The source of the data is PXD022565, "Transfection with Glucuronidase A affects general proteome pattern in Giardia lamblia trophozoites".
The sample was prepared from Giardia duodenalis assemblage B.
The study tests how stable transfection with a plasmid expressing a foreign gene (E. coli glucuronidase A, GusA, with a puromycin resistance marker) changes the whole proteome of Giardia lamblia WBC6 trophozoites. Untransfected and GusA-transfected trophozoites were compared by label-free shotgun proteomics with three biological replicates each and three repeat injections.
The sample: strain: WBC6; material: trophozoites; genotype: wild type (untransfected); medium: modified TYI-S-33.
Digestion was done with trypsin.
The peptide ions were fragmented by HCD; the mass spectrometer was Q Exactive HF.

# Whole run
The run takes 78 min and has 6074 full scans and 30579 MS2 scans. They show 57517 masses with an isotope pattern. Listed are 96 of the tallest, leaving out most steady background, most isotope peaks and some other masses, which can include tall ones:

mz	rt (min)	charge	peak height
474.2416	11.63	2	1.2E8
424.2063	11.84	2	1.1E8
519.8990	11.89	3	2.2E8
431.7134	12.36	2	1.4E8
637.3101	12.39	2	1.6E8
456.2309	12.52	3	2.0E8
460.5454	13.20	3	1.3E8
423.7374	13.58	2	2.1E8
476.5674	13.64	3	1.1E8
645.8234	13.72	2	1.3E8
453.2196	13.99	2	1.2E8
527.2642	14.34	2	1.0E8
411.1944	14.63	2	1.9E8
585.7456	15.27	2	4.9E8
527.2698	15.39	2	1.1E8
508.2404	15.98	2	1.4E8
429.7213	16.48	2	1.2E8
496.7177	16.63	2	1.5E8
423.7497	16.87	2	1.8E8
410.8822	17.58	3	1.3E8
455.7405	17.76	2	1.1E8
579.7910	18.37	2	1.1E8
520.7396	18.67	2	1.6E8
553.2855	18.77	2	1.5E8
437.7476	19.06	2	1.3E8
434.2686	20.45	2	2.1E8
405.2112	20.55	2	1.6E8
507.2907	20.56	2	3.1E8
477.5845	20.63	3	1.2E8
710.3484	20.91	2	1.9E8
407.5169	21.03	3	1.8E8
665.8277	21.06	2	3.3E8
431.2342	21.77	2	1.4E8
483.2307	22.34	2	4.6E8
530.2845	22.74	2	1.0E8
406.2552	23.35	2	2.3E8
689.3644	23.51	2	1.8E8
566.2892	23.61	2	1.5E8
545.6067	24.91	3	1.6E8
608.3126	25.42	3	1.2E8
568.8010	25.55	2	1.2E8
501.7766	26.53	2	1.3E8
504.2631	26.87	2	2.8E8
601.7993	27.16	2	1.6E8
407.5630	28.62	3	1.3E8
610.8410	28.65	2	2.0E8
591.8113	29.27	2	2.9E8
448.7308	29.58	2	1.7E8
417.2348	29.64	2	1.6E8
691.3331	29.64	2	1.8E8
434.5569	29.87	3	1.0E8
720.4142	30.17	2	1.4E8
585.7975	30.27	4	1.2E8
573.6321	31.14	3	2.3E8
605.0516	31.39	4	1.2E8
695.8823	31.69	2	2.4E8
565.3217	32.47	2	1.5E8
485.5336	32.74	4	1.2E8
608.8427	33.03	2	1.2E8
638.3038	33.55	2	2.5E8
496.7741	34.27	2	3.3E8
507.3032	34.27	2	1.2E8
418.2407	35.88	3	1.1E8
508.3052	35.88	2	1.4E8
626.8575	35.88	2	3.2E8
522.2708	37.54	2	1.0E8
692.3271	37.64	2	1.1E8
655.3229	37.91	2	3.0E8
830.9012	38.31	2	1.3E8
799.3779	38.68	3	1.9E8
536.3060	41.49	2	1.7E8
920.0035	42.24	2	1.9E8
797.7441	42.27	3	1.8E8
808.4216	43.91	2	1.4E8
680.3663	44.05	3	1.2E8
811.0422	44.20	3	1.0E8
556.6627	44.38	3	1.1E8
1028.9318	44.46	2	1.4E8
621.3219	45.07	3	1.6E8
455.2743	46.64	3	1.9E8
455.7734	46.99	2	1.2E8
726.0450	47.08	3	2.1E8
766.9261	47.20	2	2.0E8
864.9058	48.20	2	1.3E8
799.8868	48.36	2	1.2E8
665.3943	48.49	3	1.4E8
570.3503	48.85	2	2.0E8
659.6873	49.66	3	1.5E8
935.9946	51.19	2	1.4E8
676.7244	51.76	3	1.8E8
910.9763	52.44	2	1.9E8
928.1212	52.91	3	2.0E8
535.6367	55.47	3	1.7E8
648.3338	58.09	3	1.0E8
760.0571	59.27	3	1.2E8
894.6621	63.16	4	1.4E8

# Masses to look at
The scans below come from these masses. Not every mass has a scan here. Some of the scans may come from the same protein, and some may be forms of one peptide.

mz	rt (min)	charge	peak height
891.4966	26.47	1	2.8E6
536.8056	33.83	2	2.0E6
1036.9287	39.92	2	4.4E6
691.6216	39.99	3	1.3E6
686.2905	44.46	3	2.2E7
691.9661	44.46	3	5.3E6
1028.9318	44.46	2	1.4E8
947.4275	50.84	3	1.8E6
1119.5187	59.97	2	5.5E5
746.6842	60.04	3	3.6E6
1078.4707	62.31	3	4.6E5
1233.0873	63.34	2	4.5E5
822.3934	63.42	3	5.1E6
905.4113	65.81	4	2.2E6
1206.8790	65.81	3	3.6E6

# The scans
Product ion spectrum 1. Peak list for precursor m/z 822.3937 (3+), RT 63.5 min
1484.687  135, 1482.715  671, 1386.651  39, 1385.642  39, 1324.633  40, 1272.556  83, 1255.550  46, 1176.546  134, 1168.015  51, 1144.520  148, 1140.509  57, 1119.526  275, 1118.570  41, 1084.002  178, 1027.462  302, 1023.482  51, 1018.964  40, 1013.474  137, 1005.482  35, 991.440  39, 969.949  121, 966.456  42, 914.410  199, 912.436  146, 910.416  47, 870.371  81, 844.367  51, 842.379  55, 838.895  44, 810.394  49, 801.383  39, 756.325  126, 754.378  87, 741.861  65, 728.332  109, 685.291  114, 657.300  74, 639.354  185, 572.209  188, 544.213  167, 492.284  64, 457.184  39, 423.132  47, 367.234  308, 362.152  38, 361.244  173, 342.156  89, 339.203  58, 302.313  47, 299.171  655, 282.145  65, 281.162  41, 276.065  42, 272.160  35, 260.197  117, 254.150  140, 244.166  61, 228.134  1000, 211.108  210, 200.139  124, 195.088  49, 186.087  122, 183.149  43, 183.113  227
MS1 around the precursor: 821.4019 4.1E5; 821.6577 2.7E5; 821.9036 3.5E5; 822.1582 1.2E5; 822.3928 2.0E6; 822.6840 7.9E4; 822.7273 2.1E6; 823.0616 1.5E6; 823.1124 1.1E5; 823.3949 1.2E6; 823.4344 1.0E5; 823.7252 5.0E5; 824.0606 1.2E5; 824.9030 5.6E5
What it could be:
1. INALDDFGHPLQMVC[Carbamidomethyl]DFMTIK | 99%
Protein: ornithine carbamoyltransferase (QR46_4600, A0A132NMX2)
What each peak is:
y2 260.197
y3 361.244
y4 492.284
y5 639.354
y6 754.378
y7 914.410
y8 1013.474
y9 1144.520
y12 1482.715
y12++ 741.861
y13++ 810.394
y14++ 838.895
y15++ 912.436
y16++ 969.949
y17++ 1027.462
y18++ 1084.002
y19++ 1119.526
y20++ 1176.546
b2 228.134
b3 299.171
y10-NH3 1255.550
y13-H2O++ 801.383
b2-NH3 211.108
b3-H2O 281.162
b3-NH3 282.145
a2 200.139
internal NA 186.087
internal GH 195.088
internal C[Carbamidomethyl]D 276.065
internal PLQ 339.203
internal FGH 342.156
internal C[Carbamidomethyl]DF 423.132
internal DFGH 457.184

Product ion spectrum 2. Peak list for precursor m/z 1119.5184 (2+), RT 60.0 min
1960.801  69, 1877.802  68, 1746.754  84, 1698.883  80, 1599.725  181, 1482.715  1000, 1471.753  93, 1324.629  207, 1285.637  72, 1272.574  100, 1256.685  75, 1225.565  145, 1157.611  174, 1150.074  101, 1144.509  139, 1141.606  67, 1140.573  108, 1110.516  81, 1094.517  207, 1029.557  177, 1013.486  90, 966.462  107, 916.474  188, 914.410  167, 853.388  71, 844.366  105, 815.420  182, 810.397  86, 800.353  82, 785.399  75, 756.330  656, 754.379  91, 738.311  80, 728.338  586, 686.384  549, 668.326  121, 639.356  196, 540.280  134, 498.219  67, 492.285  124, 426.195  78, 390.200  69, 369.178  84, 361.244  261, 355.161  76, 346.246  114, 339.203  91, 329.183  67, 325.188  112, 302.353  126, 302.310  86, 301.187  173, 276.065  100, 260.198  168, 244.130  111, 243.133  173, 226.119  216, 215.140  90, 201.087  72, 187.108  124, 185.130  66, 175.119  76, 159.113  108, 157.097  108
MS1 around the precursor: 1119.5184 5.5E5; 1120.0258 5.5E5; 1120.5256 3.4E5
Relative to scan 1, the neutral mass is about 227.14 Da lighter. Shared peaks include scan 1's y4, y5, y6, y7, y8, y9, y12 and y13++.
What it could be:
1. ALDDFGHPLQMVC[Carbamidomethyl]DFMTIK | 99%
Protein: ornithine carbamoyltransferase (QR46_4600, A0A132NMX2)
What each peak is:
y2 260.198
y3 361.244
y4 492.285
y5 639.356
y6 754.379
y7 914.410
y8 1013.486
y9 1144.509
y10 1272.574
y12 1482.715
y13++ 810.397
b2 185.130
b7 756.330
b8 853.388
b9 966.462
b10 1094.517
b11 1225.565
b12 1324.629
b14++ 800.353
b15 1746.754
b16 1877.802
b7-H2O 738.311
b17-H2O 1960.801
a7 728.338
p-H2O++ 1110.516
internal TI 215.140
internal C[Carbamidomethyl]D 276.065
internal PLQ 339.203

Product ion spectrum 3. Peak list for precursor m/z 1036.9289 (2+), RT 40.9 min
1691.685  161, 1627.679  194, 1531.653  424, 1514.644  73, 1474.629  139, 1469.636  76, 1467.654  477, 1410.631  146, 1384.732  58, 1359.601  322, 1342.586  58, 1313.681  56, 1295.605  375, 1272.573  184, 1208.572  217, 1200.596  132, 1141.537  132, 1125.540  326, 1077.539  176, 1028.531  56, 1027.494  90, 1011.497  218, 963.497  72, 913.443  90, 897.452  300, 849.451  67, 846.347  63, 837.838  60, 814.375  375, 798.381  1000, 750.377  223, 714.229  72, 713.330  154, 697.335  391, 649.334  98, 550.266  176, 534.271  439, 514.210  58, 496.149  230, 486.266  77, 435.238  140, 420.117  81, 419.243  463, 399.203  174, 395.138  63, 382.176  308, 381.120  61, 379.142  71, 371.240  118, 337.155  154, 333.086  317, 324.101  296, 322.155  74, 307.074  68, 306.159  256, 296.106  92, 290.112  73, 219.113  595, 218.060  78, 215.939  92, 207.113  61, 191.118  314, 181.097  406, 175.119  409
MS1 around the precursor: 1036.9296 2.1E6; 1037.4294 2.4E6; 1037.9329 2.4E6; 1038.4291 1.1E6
What it could be:
1. FAYC[Carbamidomethyl]GDSM[Oxidation]NNVTYDLMR | 90%
2. FAYC[Carbamidomethyl]GDSMNNVTYDLM[Oxidation]R | 5%
Same sequence; the site is what is uncertain.
Protein: ornithine carbamoyltransferase (QR46_4600, A0A132NMX2)
What each peak is for the first candidate:
y1 175.119
y2 306.159
y3 419.243
y4 534.271
y5 697.335
y6 798.381
y7 897.452
y8 1011.497
y9 1125.540
y10 1272.573
y11 1359.601
y12 1474.629
y13 1531.653
y14 1691.685
y14++ 846.347
b2 219.113
b3 382.176
y10-CH4SO 1208.572
y11-CH4SO 1295.605
y11-NH3 1342.586
y12-CH4SO 1410.631
y13-CH4SO 1467.654
y14-CH4SO 1627.679
y14-NH3++ 837.838
a2 191.118
internal C[Carbamidomethyl]G 218.060
internal YC[Carbamidomethyl]-CO 296.106
internal YC[Carbamidomethyl] 324.101
internal C[Carbamidomethyl]GD 333.086
internal YC[Carbamidomethyl]G 381.120
internal AYC[Carbamidomethyl] 395.138
internal C[Carbamidomethyl]GDS 420.117
internal YC[Carbamidomethyl]GD 496.149

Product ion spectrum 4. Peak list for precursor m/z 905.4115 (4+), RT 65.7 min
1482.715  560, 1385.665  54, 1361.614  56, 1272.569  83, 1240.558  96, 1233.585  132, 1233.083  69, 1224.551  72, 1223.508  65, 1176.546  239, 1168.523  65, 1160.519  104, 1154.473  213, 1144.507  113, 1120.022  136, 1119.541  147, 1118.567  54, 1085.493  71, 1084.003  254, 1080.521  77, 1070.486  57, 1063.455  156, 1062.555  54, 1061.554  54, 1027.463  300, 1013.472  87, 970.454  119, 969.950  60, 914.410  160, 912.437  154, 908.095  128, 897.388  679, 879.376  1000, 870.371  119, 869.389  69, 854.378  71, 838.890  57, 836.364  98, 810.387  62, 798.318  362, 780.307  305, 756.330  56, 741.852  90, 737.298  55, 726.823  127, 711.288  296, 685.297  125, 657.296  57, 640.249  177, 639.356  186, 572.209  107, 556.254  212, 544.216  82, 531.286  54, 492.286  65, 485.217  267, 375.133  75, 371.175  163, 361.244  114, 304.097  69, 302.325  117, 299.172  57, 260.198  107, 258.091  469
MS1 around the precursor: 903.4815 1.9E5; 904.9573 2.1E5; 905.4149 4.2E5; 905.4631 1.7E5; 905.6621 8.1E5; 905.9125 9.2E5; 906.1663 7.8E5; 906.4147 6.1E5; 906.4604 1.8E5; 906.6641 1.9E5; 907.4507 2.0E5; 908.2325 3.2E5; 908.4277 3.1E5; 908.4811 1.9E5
Against scan 1, the neutral mass is about 1153.46 Da heavier. Recurring here: that scan's y12++, y13++, y14++, y15++, y16++, y17++, y18++ and y20++.
What it could be:
1. [Carbamyl]-EMAQHASVPC[Carbamidomethyl]INALDDFGHPLQMVC[Carbamidomethyl]DFMTIK | 90%
Protein: ornithine carbamoyltransferase (QR46_4600, A0A132NMX2)
What each peak is:
y2 260.198
y3 361.244
y4 492.286
y5 639.356
y7 914.410
y8 1013.472
y9 1144.507
y10 1272.569
y11 1385.665
y12 1482.715
y12++ 741.852
y13++ 810.387
y14++ 838.890
y15++ 912.437
y16++ 969.950
y17++ 1027.463
y18++ 1084.003
y20++ 1176.546
y21++ 1233.083
y23++ 1361.614
y23+++ 908.095
b2 304.097
b3 375.133
b5 640.249
b6 711.288
b7 798.318
b8 897.388
b10 1154.473
b13++ 726.823
b23+++ 869.389
b7-H2O 780.307
b8-H2O 879.376
internal PC[Carbamidomethyl] 258.091
internal INA 299.172
internal PC[Carbamidomethyl]I 371.175
internal PC[Carbamidomethyl]IN 485.217
internal PC[Carbamidomethyl]INA 556.254
y16++ 13C 970.454
y21++ 13C 1233.585

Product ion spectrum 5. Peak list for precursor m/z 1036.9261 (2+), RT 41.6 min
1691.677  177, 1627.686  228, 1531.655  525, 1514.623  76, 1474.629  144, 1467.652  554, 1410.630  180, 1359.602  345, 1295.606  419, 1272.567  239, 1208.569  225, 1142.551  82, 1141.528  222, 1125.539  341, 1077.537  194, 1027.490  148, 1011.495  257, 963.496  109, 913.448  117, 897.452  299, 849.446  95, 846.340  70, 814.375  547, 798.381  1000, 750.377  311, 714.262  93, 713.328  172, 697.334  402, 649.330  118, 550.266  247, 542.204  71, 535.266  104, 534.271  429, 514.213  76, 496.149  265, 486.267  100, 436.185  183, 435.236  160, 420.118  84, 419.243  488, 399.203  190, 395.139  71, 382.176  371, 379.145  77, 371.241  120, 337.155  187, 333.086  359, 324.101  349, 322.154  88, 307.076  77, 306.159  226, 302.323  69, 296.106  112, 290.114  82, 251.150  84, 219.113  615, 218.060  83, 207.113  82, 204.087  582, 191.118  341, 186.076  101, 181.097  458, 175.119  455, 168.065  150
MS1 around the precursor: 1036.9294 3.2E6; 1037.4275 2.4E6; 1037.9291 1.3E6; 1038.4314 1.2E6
The same precursor as scan 3. Shared peaks include that scan's y8, y9, y10, y11, y12, y13, y14 and y14++.
What it could be:
1. FAYC[Carbamidomethyl]GDSM[Oxidation]NNVTYDLMR | 80%
2. FAYC[Carbamidomethyl]GDSMNNVTYDLM[Oxidation]R | 15%
Same sequence; the site is what is uncertain.
Protein: ornithine carbamoyltransferase (QR46_4600, A0A132NMX2)
What each peak is for the first candidate:
y1 175.119
y2 306.159
y3 419.243
y4 534.271
y5 697.334
y6 798.381
y7 897.452
y8 1011.495
y9 1125.539
y10 1272.567
y11 1359.602
y12 1474.629
y13 1531.655
y14 1691.677
y14++ 846.340
b2 219.113
b3 382.176
b4 542.204
b6 714.262
y10-CH4SO 1208.569
y11-CH4SO 1295.606
y12-CH4SO 1410.630
y13-CH4SO 1467.652
y13-NH3 1514.623
y14-CH4SO 1627.686
a2 191.118
a4 514.213
internal C[Carbamidomethyl]G 218.060
internal YC[Carbamidomethyl]-CO 296.106
internal YC[Carbamidomethyl] 324.101
internal C[Carbamidomethyl]GD 333.086
internal AYC[Carbamidomethyl] 395.139
internal C[Carbamidomethyl]GDS 420.118
internal YC[Carbamidomethyl]GD 496.149

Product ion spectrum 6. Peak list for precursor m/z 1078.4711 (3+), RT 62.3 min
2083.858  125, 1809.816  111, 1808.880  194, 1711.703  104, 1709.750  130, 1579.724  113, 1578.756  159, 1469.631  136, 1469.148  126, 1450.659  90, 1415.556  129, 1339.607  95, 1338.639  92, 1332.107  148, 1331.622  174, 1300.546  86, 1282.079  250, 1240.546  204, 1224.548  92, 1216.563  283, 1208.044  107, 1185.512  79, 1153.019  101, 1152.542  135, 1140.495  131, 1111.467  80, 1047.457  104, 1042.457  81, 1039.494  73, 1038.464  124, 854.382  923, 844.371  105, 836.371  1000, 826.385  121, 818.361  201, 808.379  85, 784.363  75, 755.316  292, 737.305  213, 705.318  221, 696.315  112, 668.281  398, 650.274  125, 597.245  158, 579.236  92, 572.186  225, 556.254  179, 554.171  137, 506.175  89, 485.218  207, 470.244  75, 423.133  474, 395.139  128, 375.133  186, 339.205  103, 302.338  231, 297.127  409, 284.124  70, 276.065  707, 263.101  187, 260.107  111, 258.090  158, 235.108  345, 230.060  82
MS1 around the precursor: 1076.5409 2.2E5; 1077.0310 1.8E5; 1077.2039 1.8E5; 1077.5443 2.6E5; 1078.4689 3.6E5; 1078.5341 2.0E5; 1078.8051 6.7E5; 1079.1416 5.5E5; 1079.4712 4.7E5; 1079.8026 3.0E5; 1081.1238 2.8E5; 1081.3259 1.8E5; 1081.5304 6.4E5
What it could be:
1. EMAQHASVPC[Carbamidomethyl]INALDDFGHPLQMVC[Carbamidomethyl]DFM | 99%
Protein: ornithine carbamoyltransferase (QR46_4600, A0A132NMX2)
What each peak is:
y2 297.127
y4 572.186
y9 1140.495
y14 1711.703
b5 597.245
b6 668.281
b7 755.316
b8 854.382
b10 1111.467
b11 1224.548
b13++ 705.318
b19++ 1047.457
b21++ 1152.542
b22++ 1216.563
b23++ 1282.079
b24++ 1331.622
b26++ 1469.148
y4-H2O 554.171
b5-H2O 579.236
b6-H2O 650.274
b7-H2O 737.305
b8-H2O 836.371
b13-H2O++ 696.315
b19-H2O++ 1038.464
b22-NH3++ 1208.044
a8 826.385
internal DF-CO 235.108
internal PC[Carbamidomethyl] 258.090
internal QM 260.107
internal DF 263.101
internal C[Carbamidomethyl]D 276.065
internal PLQ 339.205
internal VC[Carbamidomethyl]D 375.133
internal C[Carbamidomethyl]DF 423.133
internal VPC[Carbamidomethyl]I 470.244
internal PC[Carbamidomethyl]IN 485.218
internal MVC[Carbamidomethyl]D 506.175
internal PC[Carbamidomethyl]INA 556.254

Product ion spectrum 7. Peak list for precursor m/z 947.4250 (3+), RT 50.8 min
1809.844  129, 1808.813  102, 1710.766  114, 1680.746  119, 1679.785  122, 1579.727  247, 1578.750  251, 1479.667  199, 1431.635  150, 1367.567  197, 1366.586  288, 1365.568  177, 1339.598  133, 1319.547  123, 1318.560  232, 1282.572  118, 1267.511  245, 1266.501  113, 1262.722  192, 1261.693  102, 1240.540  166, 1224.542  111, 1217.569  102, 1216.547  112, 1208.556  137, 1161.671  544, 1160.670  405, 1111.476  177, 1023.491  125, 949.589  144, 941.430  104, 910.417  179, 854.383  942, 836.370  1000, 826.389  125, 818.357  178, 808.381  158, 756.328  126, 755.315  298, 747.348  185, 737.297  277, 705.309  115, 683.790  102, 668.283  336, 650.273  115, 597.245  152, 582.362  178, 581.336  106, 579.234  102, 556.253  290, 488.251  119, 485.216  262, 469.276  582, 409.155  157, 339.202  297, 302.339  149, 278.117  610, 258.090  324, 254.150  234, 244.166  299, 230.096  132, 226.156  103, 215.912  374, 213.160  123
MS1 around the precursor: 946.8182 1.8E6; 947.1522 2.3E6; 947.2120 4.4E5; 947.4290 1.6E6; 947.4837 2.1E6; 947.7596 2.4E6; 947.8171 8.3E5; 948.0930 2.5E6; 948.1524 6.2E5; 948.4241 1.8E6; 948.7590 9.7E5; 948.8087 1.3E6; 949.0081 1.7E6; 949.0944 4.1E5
Compared with scan 6, the neutral mass is about 393.14 Da lighter. The peaks in common include scan 6's b5, b6, b7, b8, b10, b11, b13++ and b22++. Moved by the same mass: scan 6's y9 to 747.348 (y6 here), y14 to 1318.560 (y11 here).
What it could be:
1. EMAQHASVPC[Carbamidomethyl]INALDDFGHPLQMVC[Carbamidomethyl] | 99%
Protein: ornithine carbamoyltransferase (QR46_4600, A0A132NMX2)
What each peak is:
y2 278.117
y3 409.155
y6 747.348
y8 941.430
y11 1318.560
y12 1431.635
b5 597.245
b6 668.283
b7 755.315
b8 854.383
b10 1111.476
b11 1224.542
b13++ 705.309
b22++ 1216.547
b5-H2O 579.234
b6-H2O 650.273
b7-H2O 737.297
b8-H2O 836.370
a8 826.389
internal PLQ 339.202
internal PC[Carbamidomethyl]IN 485.216
internal PC[Carbamidomethyl]INA 556.253

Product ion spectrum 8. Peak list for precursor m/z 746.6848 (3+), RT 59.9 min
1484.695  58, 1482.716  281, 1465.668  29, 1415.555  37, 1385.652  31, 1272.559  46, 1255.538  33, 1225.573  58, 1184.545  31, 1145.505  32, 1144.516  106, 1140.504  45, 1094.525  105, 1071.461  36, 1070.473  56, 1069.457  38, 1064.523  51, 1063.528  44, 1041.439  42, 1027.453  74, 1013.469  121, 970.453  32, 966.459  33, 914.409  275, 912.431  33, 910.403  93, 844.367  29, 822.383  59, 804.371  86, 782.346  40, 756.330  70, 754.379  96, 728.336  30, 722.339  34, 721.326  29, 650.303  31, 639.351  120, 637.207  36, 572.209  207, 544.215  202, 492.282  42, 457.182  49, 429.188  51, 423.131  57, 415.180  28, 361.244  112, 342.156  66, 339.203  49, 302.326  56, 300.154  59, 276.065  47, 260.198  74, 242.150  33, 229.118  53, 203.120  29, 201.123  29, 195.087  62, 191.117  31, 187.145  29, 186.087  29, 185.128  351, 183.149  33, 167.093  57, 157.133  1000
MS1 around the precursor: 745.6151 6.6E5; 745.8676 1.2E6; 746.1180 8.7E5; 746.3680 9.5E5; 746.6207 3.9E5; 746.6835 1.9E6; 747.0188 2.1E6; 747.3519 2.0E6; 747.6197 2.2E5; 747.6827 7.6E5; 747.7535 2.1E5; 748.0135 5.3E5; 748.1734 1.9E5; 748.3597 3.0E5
Same neutral mass as scan 2, at another charge and at about the same time. Recurring here: scan 2's y4, y5, y6, y7, y8, y9, y10 and y12.
What it could be:
1. ALDDFGHPLQMVC[Carbamidomethyl]DFMTIK | 99%
Protein: ornithine carbamoyltransferase (QR46_4600, A0A132NMX2)
What each peak is:
y2 260.198
y3 361.244
y4 492.282
y5 639.351
y6 754.379
y7 914.409
y8 1013.469
y9 1144.516
y10 1272.559
y11 1385.652
y12 1482.716
y15++ 912.431
y17++ 1027.453
b2 185.128
b3 300.154
b4 415.180
b7 756.330
b9 966.459
b10 1094.525
b11 1225.573
y10-NH3 1255.538
y12-NH3 1465.668
a2 157.133
a7 728.336
internal GH-CO 167.093
internal GH 195.087
internal LD-CO 201.123
internal LD 229.118
internal LQ 242.150
internal C[Carbamidomethyl]D 276.065
internal PLQ 339.203
internal FGH 342.156
internal C[Carbamidomethyl]DF 423.131
internal DFGH 457.182

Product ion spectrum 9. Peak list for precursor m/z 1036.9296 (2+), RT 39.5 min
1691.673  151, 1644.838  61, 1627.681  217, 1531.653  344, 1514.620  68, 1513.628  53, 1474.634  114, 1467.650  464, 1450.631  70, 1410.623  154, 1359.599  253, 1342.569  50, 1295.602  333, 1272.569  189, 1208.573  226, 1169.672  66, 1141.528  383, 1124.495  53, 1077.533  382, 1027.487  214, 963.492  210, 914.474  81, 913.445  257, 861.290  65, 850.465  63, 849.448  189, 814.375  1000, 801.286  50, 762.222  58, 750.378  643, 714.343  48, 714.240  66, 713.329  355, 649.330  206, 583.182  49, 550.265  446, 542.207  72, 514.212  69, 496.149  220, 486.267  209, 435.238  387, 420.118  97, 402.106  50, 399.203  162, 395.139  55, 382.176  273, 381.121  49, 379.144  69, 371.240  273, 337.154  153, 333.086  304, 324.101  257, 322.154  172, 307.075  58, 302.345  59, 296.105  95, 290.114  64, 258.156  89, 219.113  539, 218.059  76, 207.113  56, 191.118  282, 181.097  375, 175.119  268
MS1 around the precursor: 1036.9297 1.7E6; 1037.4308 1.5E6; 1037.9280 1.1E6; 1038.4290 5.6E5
The same precursor as scan 3. A modification may sit on another residue here, which would move the fragments between the two sites. Recurring here: that scan's b2, b3, y1, y10, y11, y12, y13 and y14.
What it could be:
1. FAYC[Carbamidomethyl]GDSMNNVTYDLM[Oxidation]R | 99%
Protein: ornithine carbamoyltransferase (QR46_4600, A0A132NMX2)
What each peak is:
y1 175.119
y2 322.154
y3 435.238
y4 550.265
y5 713.329
y6 814.375
y7 913.445
y8 1027.487
y9 1141.528
y10 1272.569
y11 1359.599
y12 1474.634
y13 1531.653
y14 1691.673
b2 219.113
b3 382.176
b4 542.207
b7 801.286
y2-CH4SO 258.156
y3-CH4SO 371.240
y4-CH4SO 486.267
y5-CH4SO 649.330
y6-CH4SO 750.378
y7-CH4SO 849.448
y8-CH4SO 963.492
y9-CH4SO 1077.533
y9-NH3 1124.495
y10-CH4SO 1208.573
y11-CH4SO 1295.602
y11-NH3 1342.569
y12-CH4SO 1410.623
y13-CH4SO 1467.650
y13-H2O 1513.628
y13-NH3 1514.620
y14-CH4SO 1627.681
a2 191.118
a4 514.212
internal C[Carbamidomethyl]G 218.059
internal YC[Carbamidomethyl]-CO 296.105
internal YC[Carbamidomethyl] 324.101
internal C[Carbamidomethyl]GD 333.086
internal YC[Carbamidomethyl]G 381.121
internal AYC[Carbamidomethyl] 395.139
internal C[Carbamidomethyl]GDS 420.118
internal YC[Carbamidomethyl]GD 496.149

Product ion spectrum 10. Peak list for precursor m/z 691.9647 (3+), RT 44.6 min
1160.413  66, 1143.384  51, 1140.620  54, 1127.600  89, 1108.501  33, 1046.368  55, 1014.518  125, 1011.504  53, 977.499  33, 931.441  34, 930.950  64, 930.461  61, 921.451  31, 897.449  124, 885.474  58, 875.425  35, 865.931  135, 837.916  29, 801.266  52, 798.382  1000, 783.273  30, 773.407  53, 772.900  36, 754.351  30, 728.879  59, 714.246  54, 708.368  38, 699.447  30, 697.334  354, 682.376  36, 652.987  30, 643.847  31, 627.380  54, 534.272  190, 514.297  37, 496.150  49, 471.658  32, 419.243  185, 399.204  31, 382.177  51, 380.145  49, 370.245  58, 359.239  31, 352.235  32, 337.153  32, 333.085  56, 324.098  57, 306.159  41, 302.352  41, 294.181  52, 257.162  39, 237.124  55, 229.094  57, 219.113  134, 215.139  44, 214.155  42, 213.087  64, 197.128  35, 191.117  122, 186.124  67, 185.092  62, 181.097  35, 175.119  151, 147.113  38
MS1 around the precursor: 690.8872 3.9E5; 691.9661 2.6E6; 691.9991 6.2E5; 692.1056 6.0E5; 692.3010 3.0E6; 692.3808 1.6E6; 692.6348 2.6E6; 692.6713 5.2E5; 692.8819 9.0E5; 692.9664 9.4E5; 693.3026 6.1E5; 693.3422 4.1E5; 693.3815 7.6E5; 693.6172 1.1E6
What it could be:
1. FAYC[Carbamidomethyl]GDSM[Oxidation]NNVTYDLMR via the M+1 peak | 85%
Protein: ornithine carbamoyltransferase (QR46_4600, A0A132NMX2)
What each peak is:
y1 175.119
y2 306.159
y3 419.243
y4 534.272
y5 697.334
y6 798.382
y7 897.449
b2 219.113
b3 382.177
y9-NH3 1108.501
b7-H2O 783.273
a2 191.117
internal NN 229.094
internal C[Carbamidomethyl]GD 333.085
internal TYD 380.145
internal YC[Carbamidomethyl]GD 496.150

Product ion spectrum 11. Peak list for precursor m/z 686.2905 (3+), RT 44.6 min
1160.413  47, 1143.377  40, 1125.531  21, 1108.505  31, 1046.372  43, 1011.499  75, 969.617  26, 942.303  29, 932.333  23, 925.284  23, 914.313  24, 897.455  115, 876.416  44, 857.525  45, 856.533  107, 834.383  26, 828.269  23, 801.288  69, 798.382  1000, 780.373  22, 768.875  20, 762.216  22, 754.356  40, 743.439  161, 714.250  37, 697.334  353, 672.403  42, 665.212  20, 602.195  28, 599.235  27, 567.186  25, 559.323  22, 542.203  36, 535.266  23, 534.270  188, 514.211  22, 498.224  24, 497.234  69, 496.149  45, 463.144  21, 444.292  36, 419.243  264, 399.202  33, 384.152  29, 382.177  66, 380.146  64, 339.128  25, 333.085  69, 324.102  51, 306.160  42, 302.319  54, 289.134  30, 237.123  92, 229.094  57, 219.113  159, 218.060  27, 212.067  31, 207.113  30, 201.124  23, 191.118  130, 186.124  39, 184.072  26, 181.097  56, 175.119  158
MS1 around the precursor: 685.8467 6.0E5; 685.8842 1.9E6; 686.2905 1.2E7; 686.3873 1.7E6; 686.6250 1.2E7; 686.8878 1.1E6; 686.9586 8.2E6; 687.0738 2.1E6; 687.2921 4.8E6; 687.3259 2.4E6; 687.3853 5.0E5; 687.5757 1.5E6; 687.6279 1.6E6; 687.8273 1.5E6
Against scan 3, this peptide measures about 15.99 Da lighter. The peaks in common include that scan's y2, y3, y4, y5, y6, y7, y8 and y9.
What it could be:
1. FAYC[Carbamidomethyl]GDSMNNVTYDLMR | 99%
Protein: ornithine carbamoyltransferase (QR46_4600, A0A132NMX2)
What each peak is:
y1 175.119
y2 306.160
y3 419.243
y4 534.270
y5 697.334
y6 798.382
y7 897.455
y8 1011.499
y9 1125.531
b2 219.113
b3 382.177
b4 542.203
b5 599.235
b6 714.250
b7 801.288
b8 932.333
b9 1046.372
b10 1160.413
y2-NH3 289.134
y6-H2O 780.373
y9-NH3 1108.505
b8-H2O 914.313
b10-NH3 1143.377
a2 191.118
a4 514.211
internal VT 201.124
internal C[Carbamidomethyl]G 218.060
internal NN 229.094
internal YC[Carbamidomethyl] 324.102
internal C[Carbamidomethyl]GD 333.085
internal TYD 380.146
internal YC[Carbamidomethyl]GD 496.149

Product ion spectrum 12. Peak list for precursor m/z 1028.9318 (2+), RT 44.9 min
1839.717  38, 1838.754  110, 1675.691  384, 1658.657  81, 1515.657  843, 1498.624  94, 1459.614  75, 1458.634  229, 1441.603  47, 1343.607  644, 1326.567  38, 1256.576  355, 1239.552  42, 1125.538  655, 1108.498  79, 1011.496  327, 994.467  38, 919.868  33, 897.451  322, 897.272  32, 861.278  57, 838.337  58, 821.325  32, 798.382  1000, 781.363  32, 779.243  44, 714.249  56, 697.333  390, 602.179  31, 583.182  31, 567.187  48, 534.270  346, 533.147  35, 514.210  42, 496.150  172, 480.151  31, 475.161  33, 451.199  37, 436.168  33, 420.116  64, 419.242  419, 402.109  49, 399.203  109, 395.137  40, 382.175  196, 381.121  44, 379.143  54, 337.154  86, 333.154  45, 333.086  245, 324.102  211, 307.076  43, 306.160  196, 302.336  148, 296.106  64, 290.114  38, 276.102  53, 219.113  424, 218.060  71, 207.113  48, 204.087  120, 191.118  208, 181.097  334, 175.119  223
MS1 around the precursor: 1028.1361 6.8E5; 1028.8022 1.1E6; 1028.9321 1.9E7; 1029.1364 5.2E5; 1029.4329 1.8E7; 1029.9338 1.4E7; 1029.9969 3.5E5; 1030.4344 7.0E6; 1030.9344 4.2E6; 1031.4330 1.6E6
Same neutral mass as scan 11, in a different charge state and at about the same time. Recurring here: scan 11's y2, y3, y4, y5, y6, y7, y8 and y9.
What it could be:
1. FAYC[Carbamidomethyl]GDSMNNVTYDLMR | 99%
Protein: ornithine carbamoyltransferase (QR46_4600, A0A132NMX2)
What each peak is:
y1 175.119
y2 306.160
y3 419.242
y4 534.270
y5 697.333
y6 798.382
y7 897.451
y8 1011.496
y9 1125.538
y10 1256.576
y11 1343.607
y12 1458.634
y13 1515.657
y14 1675.691
y15 1838.754
b2 219.113
b3 382.175
b6 714.249
y8-NH3 994.467
y10-NH3 1239.552
y12-NH3 1441.603
y13-NH3 1498.624
y14-NH3 1658.657
a2 191.118
internal C[Carbamidomethyl]G 218.060
internal YC[Carbamidomethyl]-CO 296.106
internal YC[Carbamidomethyl] 324.102
internal C[Carbamidomethyl]GD 333.086
internal YC[Carbamidomethyl]G 381.121
internal AYC[Carbamidomethyl] 395.137
internal C[Carbamidomethyl]GDS 420.116
internal YC[Carbamidomethyl]GD 496.150

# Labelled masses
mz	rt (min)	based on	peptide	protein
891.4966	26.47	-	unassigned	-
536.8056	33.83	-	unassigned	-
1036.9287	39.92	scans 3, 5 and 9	FAYC[Carbamidomethyl]GDSMNNVTYDLM[Oxidation]R	ornithine carbamoyltransferase (A0A132NMX2)
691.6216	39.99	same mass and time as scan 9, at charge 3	FAYC[Carbamidomethyl]GDSMNNVTYDLM[Oxidation]R	ornithine carbamoyltransferase (A0A132NMX2)
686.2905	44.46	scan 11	FAYC[Carbamidomethyl]GDSMNNVTYDLMR	ornithine carbamoyltransferase (A0A132NMX2)
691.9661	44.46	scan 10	FAYC[Carbamidomethyl]GDSM[Oxidation]NNVTYDLMR via the M+1 peak	ornithine carbamoyltransferase (A0A132NMX2)
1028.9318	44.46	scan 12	FAYC[Carbamidomethyl]GDSMNNVTYDLMR	ornithine carbamoyltransferase (A0A132NMX2)
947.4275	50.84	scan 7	EMAQHASVPC[Carbamidomethyl]INALDDFGHPLQMVC[Carbamidomethyl]	ornithine carbamoyltransferase (A0A132NMX2)
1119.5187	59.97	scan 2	ALDDFGHPLQMVC[Carbamidomethyl]DFMTIK	ornithine carbamoyltransferase (A0A132NMX2)
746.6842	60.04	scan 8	ALDDFGHPLQMVC[Carbamidomethyl]DFMTIK	ornithine carbamoyltransferase (A0A132NMX2)
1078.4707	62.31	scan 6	EMAQHASVPC[Carbamidomethyl]INALDDFGHPLQMVC[Carbamidomethyl]DFM	ornithine carbamoyltransferase (A0A132NMX2)
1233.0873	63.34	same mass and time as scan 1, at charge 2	INALDDFGHPLQMVC[Carbamidomethyl]DFMTIK	ornithine carbamoyltransferase (A0A132NMX2)
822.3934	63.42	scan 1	INALDDFGHPLQMVC[Carbamidomethyl]DFMTIK	ornithine carbamoyltransferase (A0A132NMX2)
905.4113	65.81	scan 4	[Carbamyl]-EMAQHASVPC[Carbamidomethyl]INALDDFGHPLQMVC[Carbamidomethyl]DFMTIK	ornithine carbamoyltransferase (A0A132NMX2)
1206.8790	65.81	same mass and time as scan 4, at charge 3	[Carbamyl]-EMAQHASVPC[Carbamidomethyl]INALDDFGHPLQMVC[Carbamidomethyl]DFMTIK	ornithine carbamoyltransferase (A0A132NMX2)

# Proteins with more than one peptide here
- Scans 1, 2, 3, 4, 5, 6, 7, 8, 9, 10, 11 and 12: 6 peptides of ornithine carbamoyltransferase (QR46_4600, A0A132NMX2). These scans cover residues 133-163 and 181-197 of its 345 residues.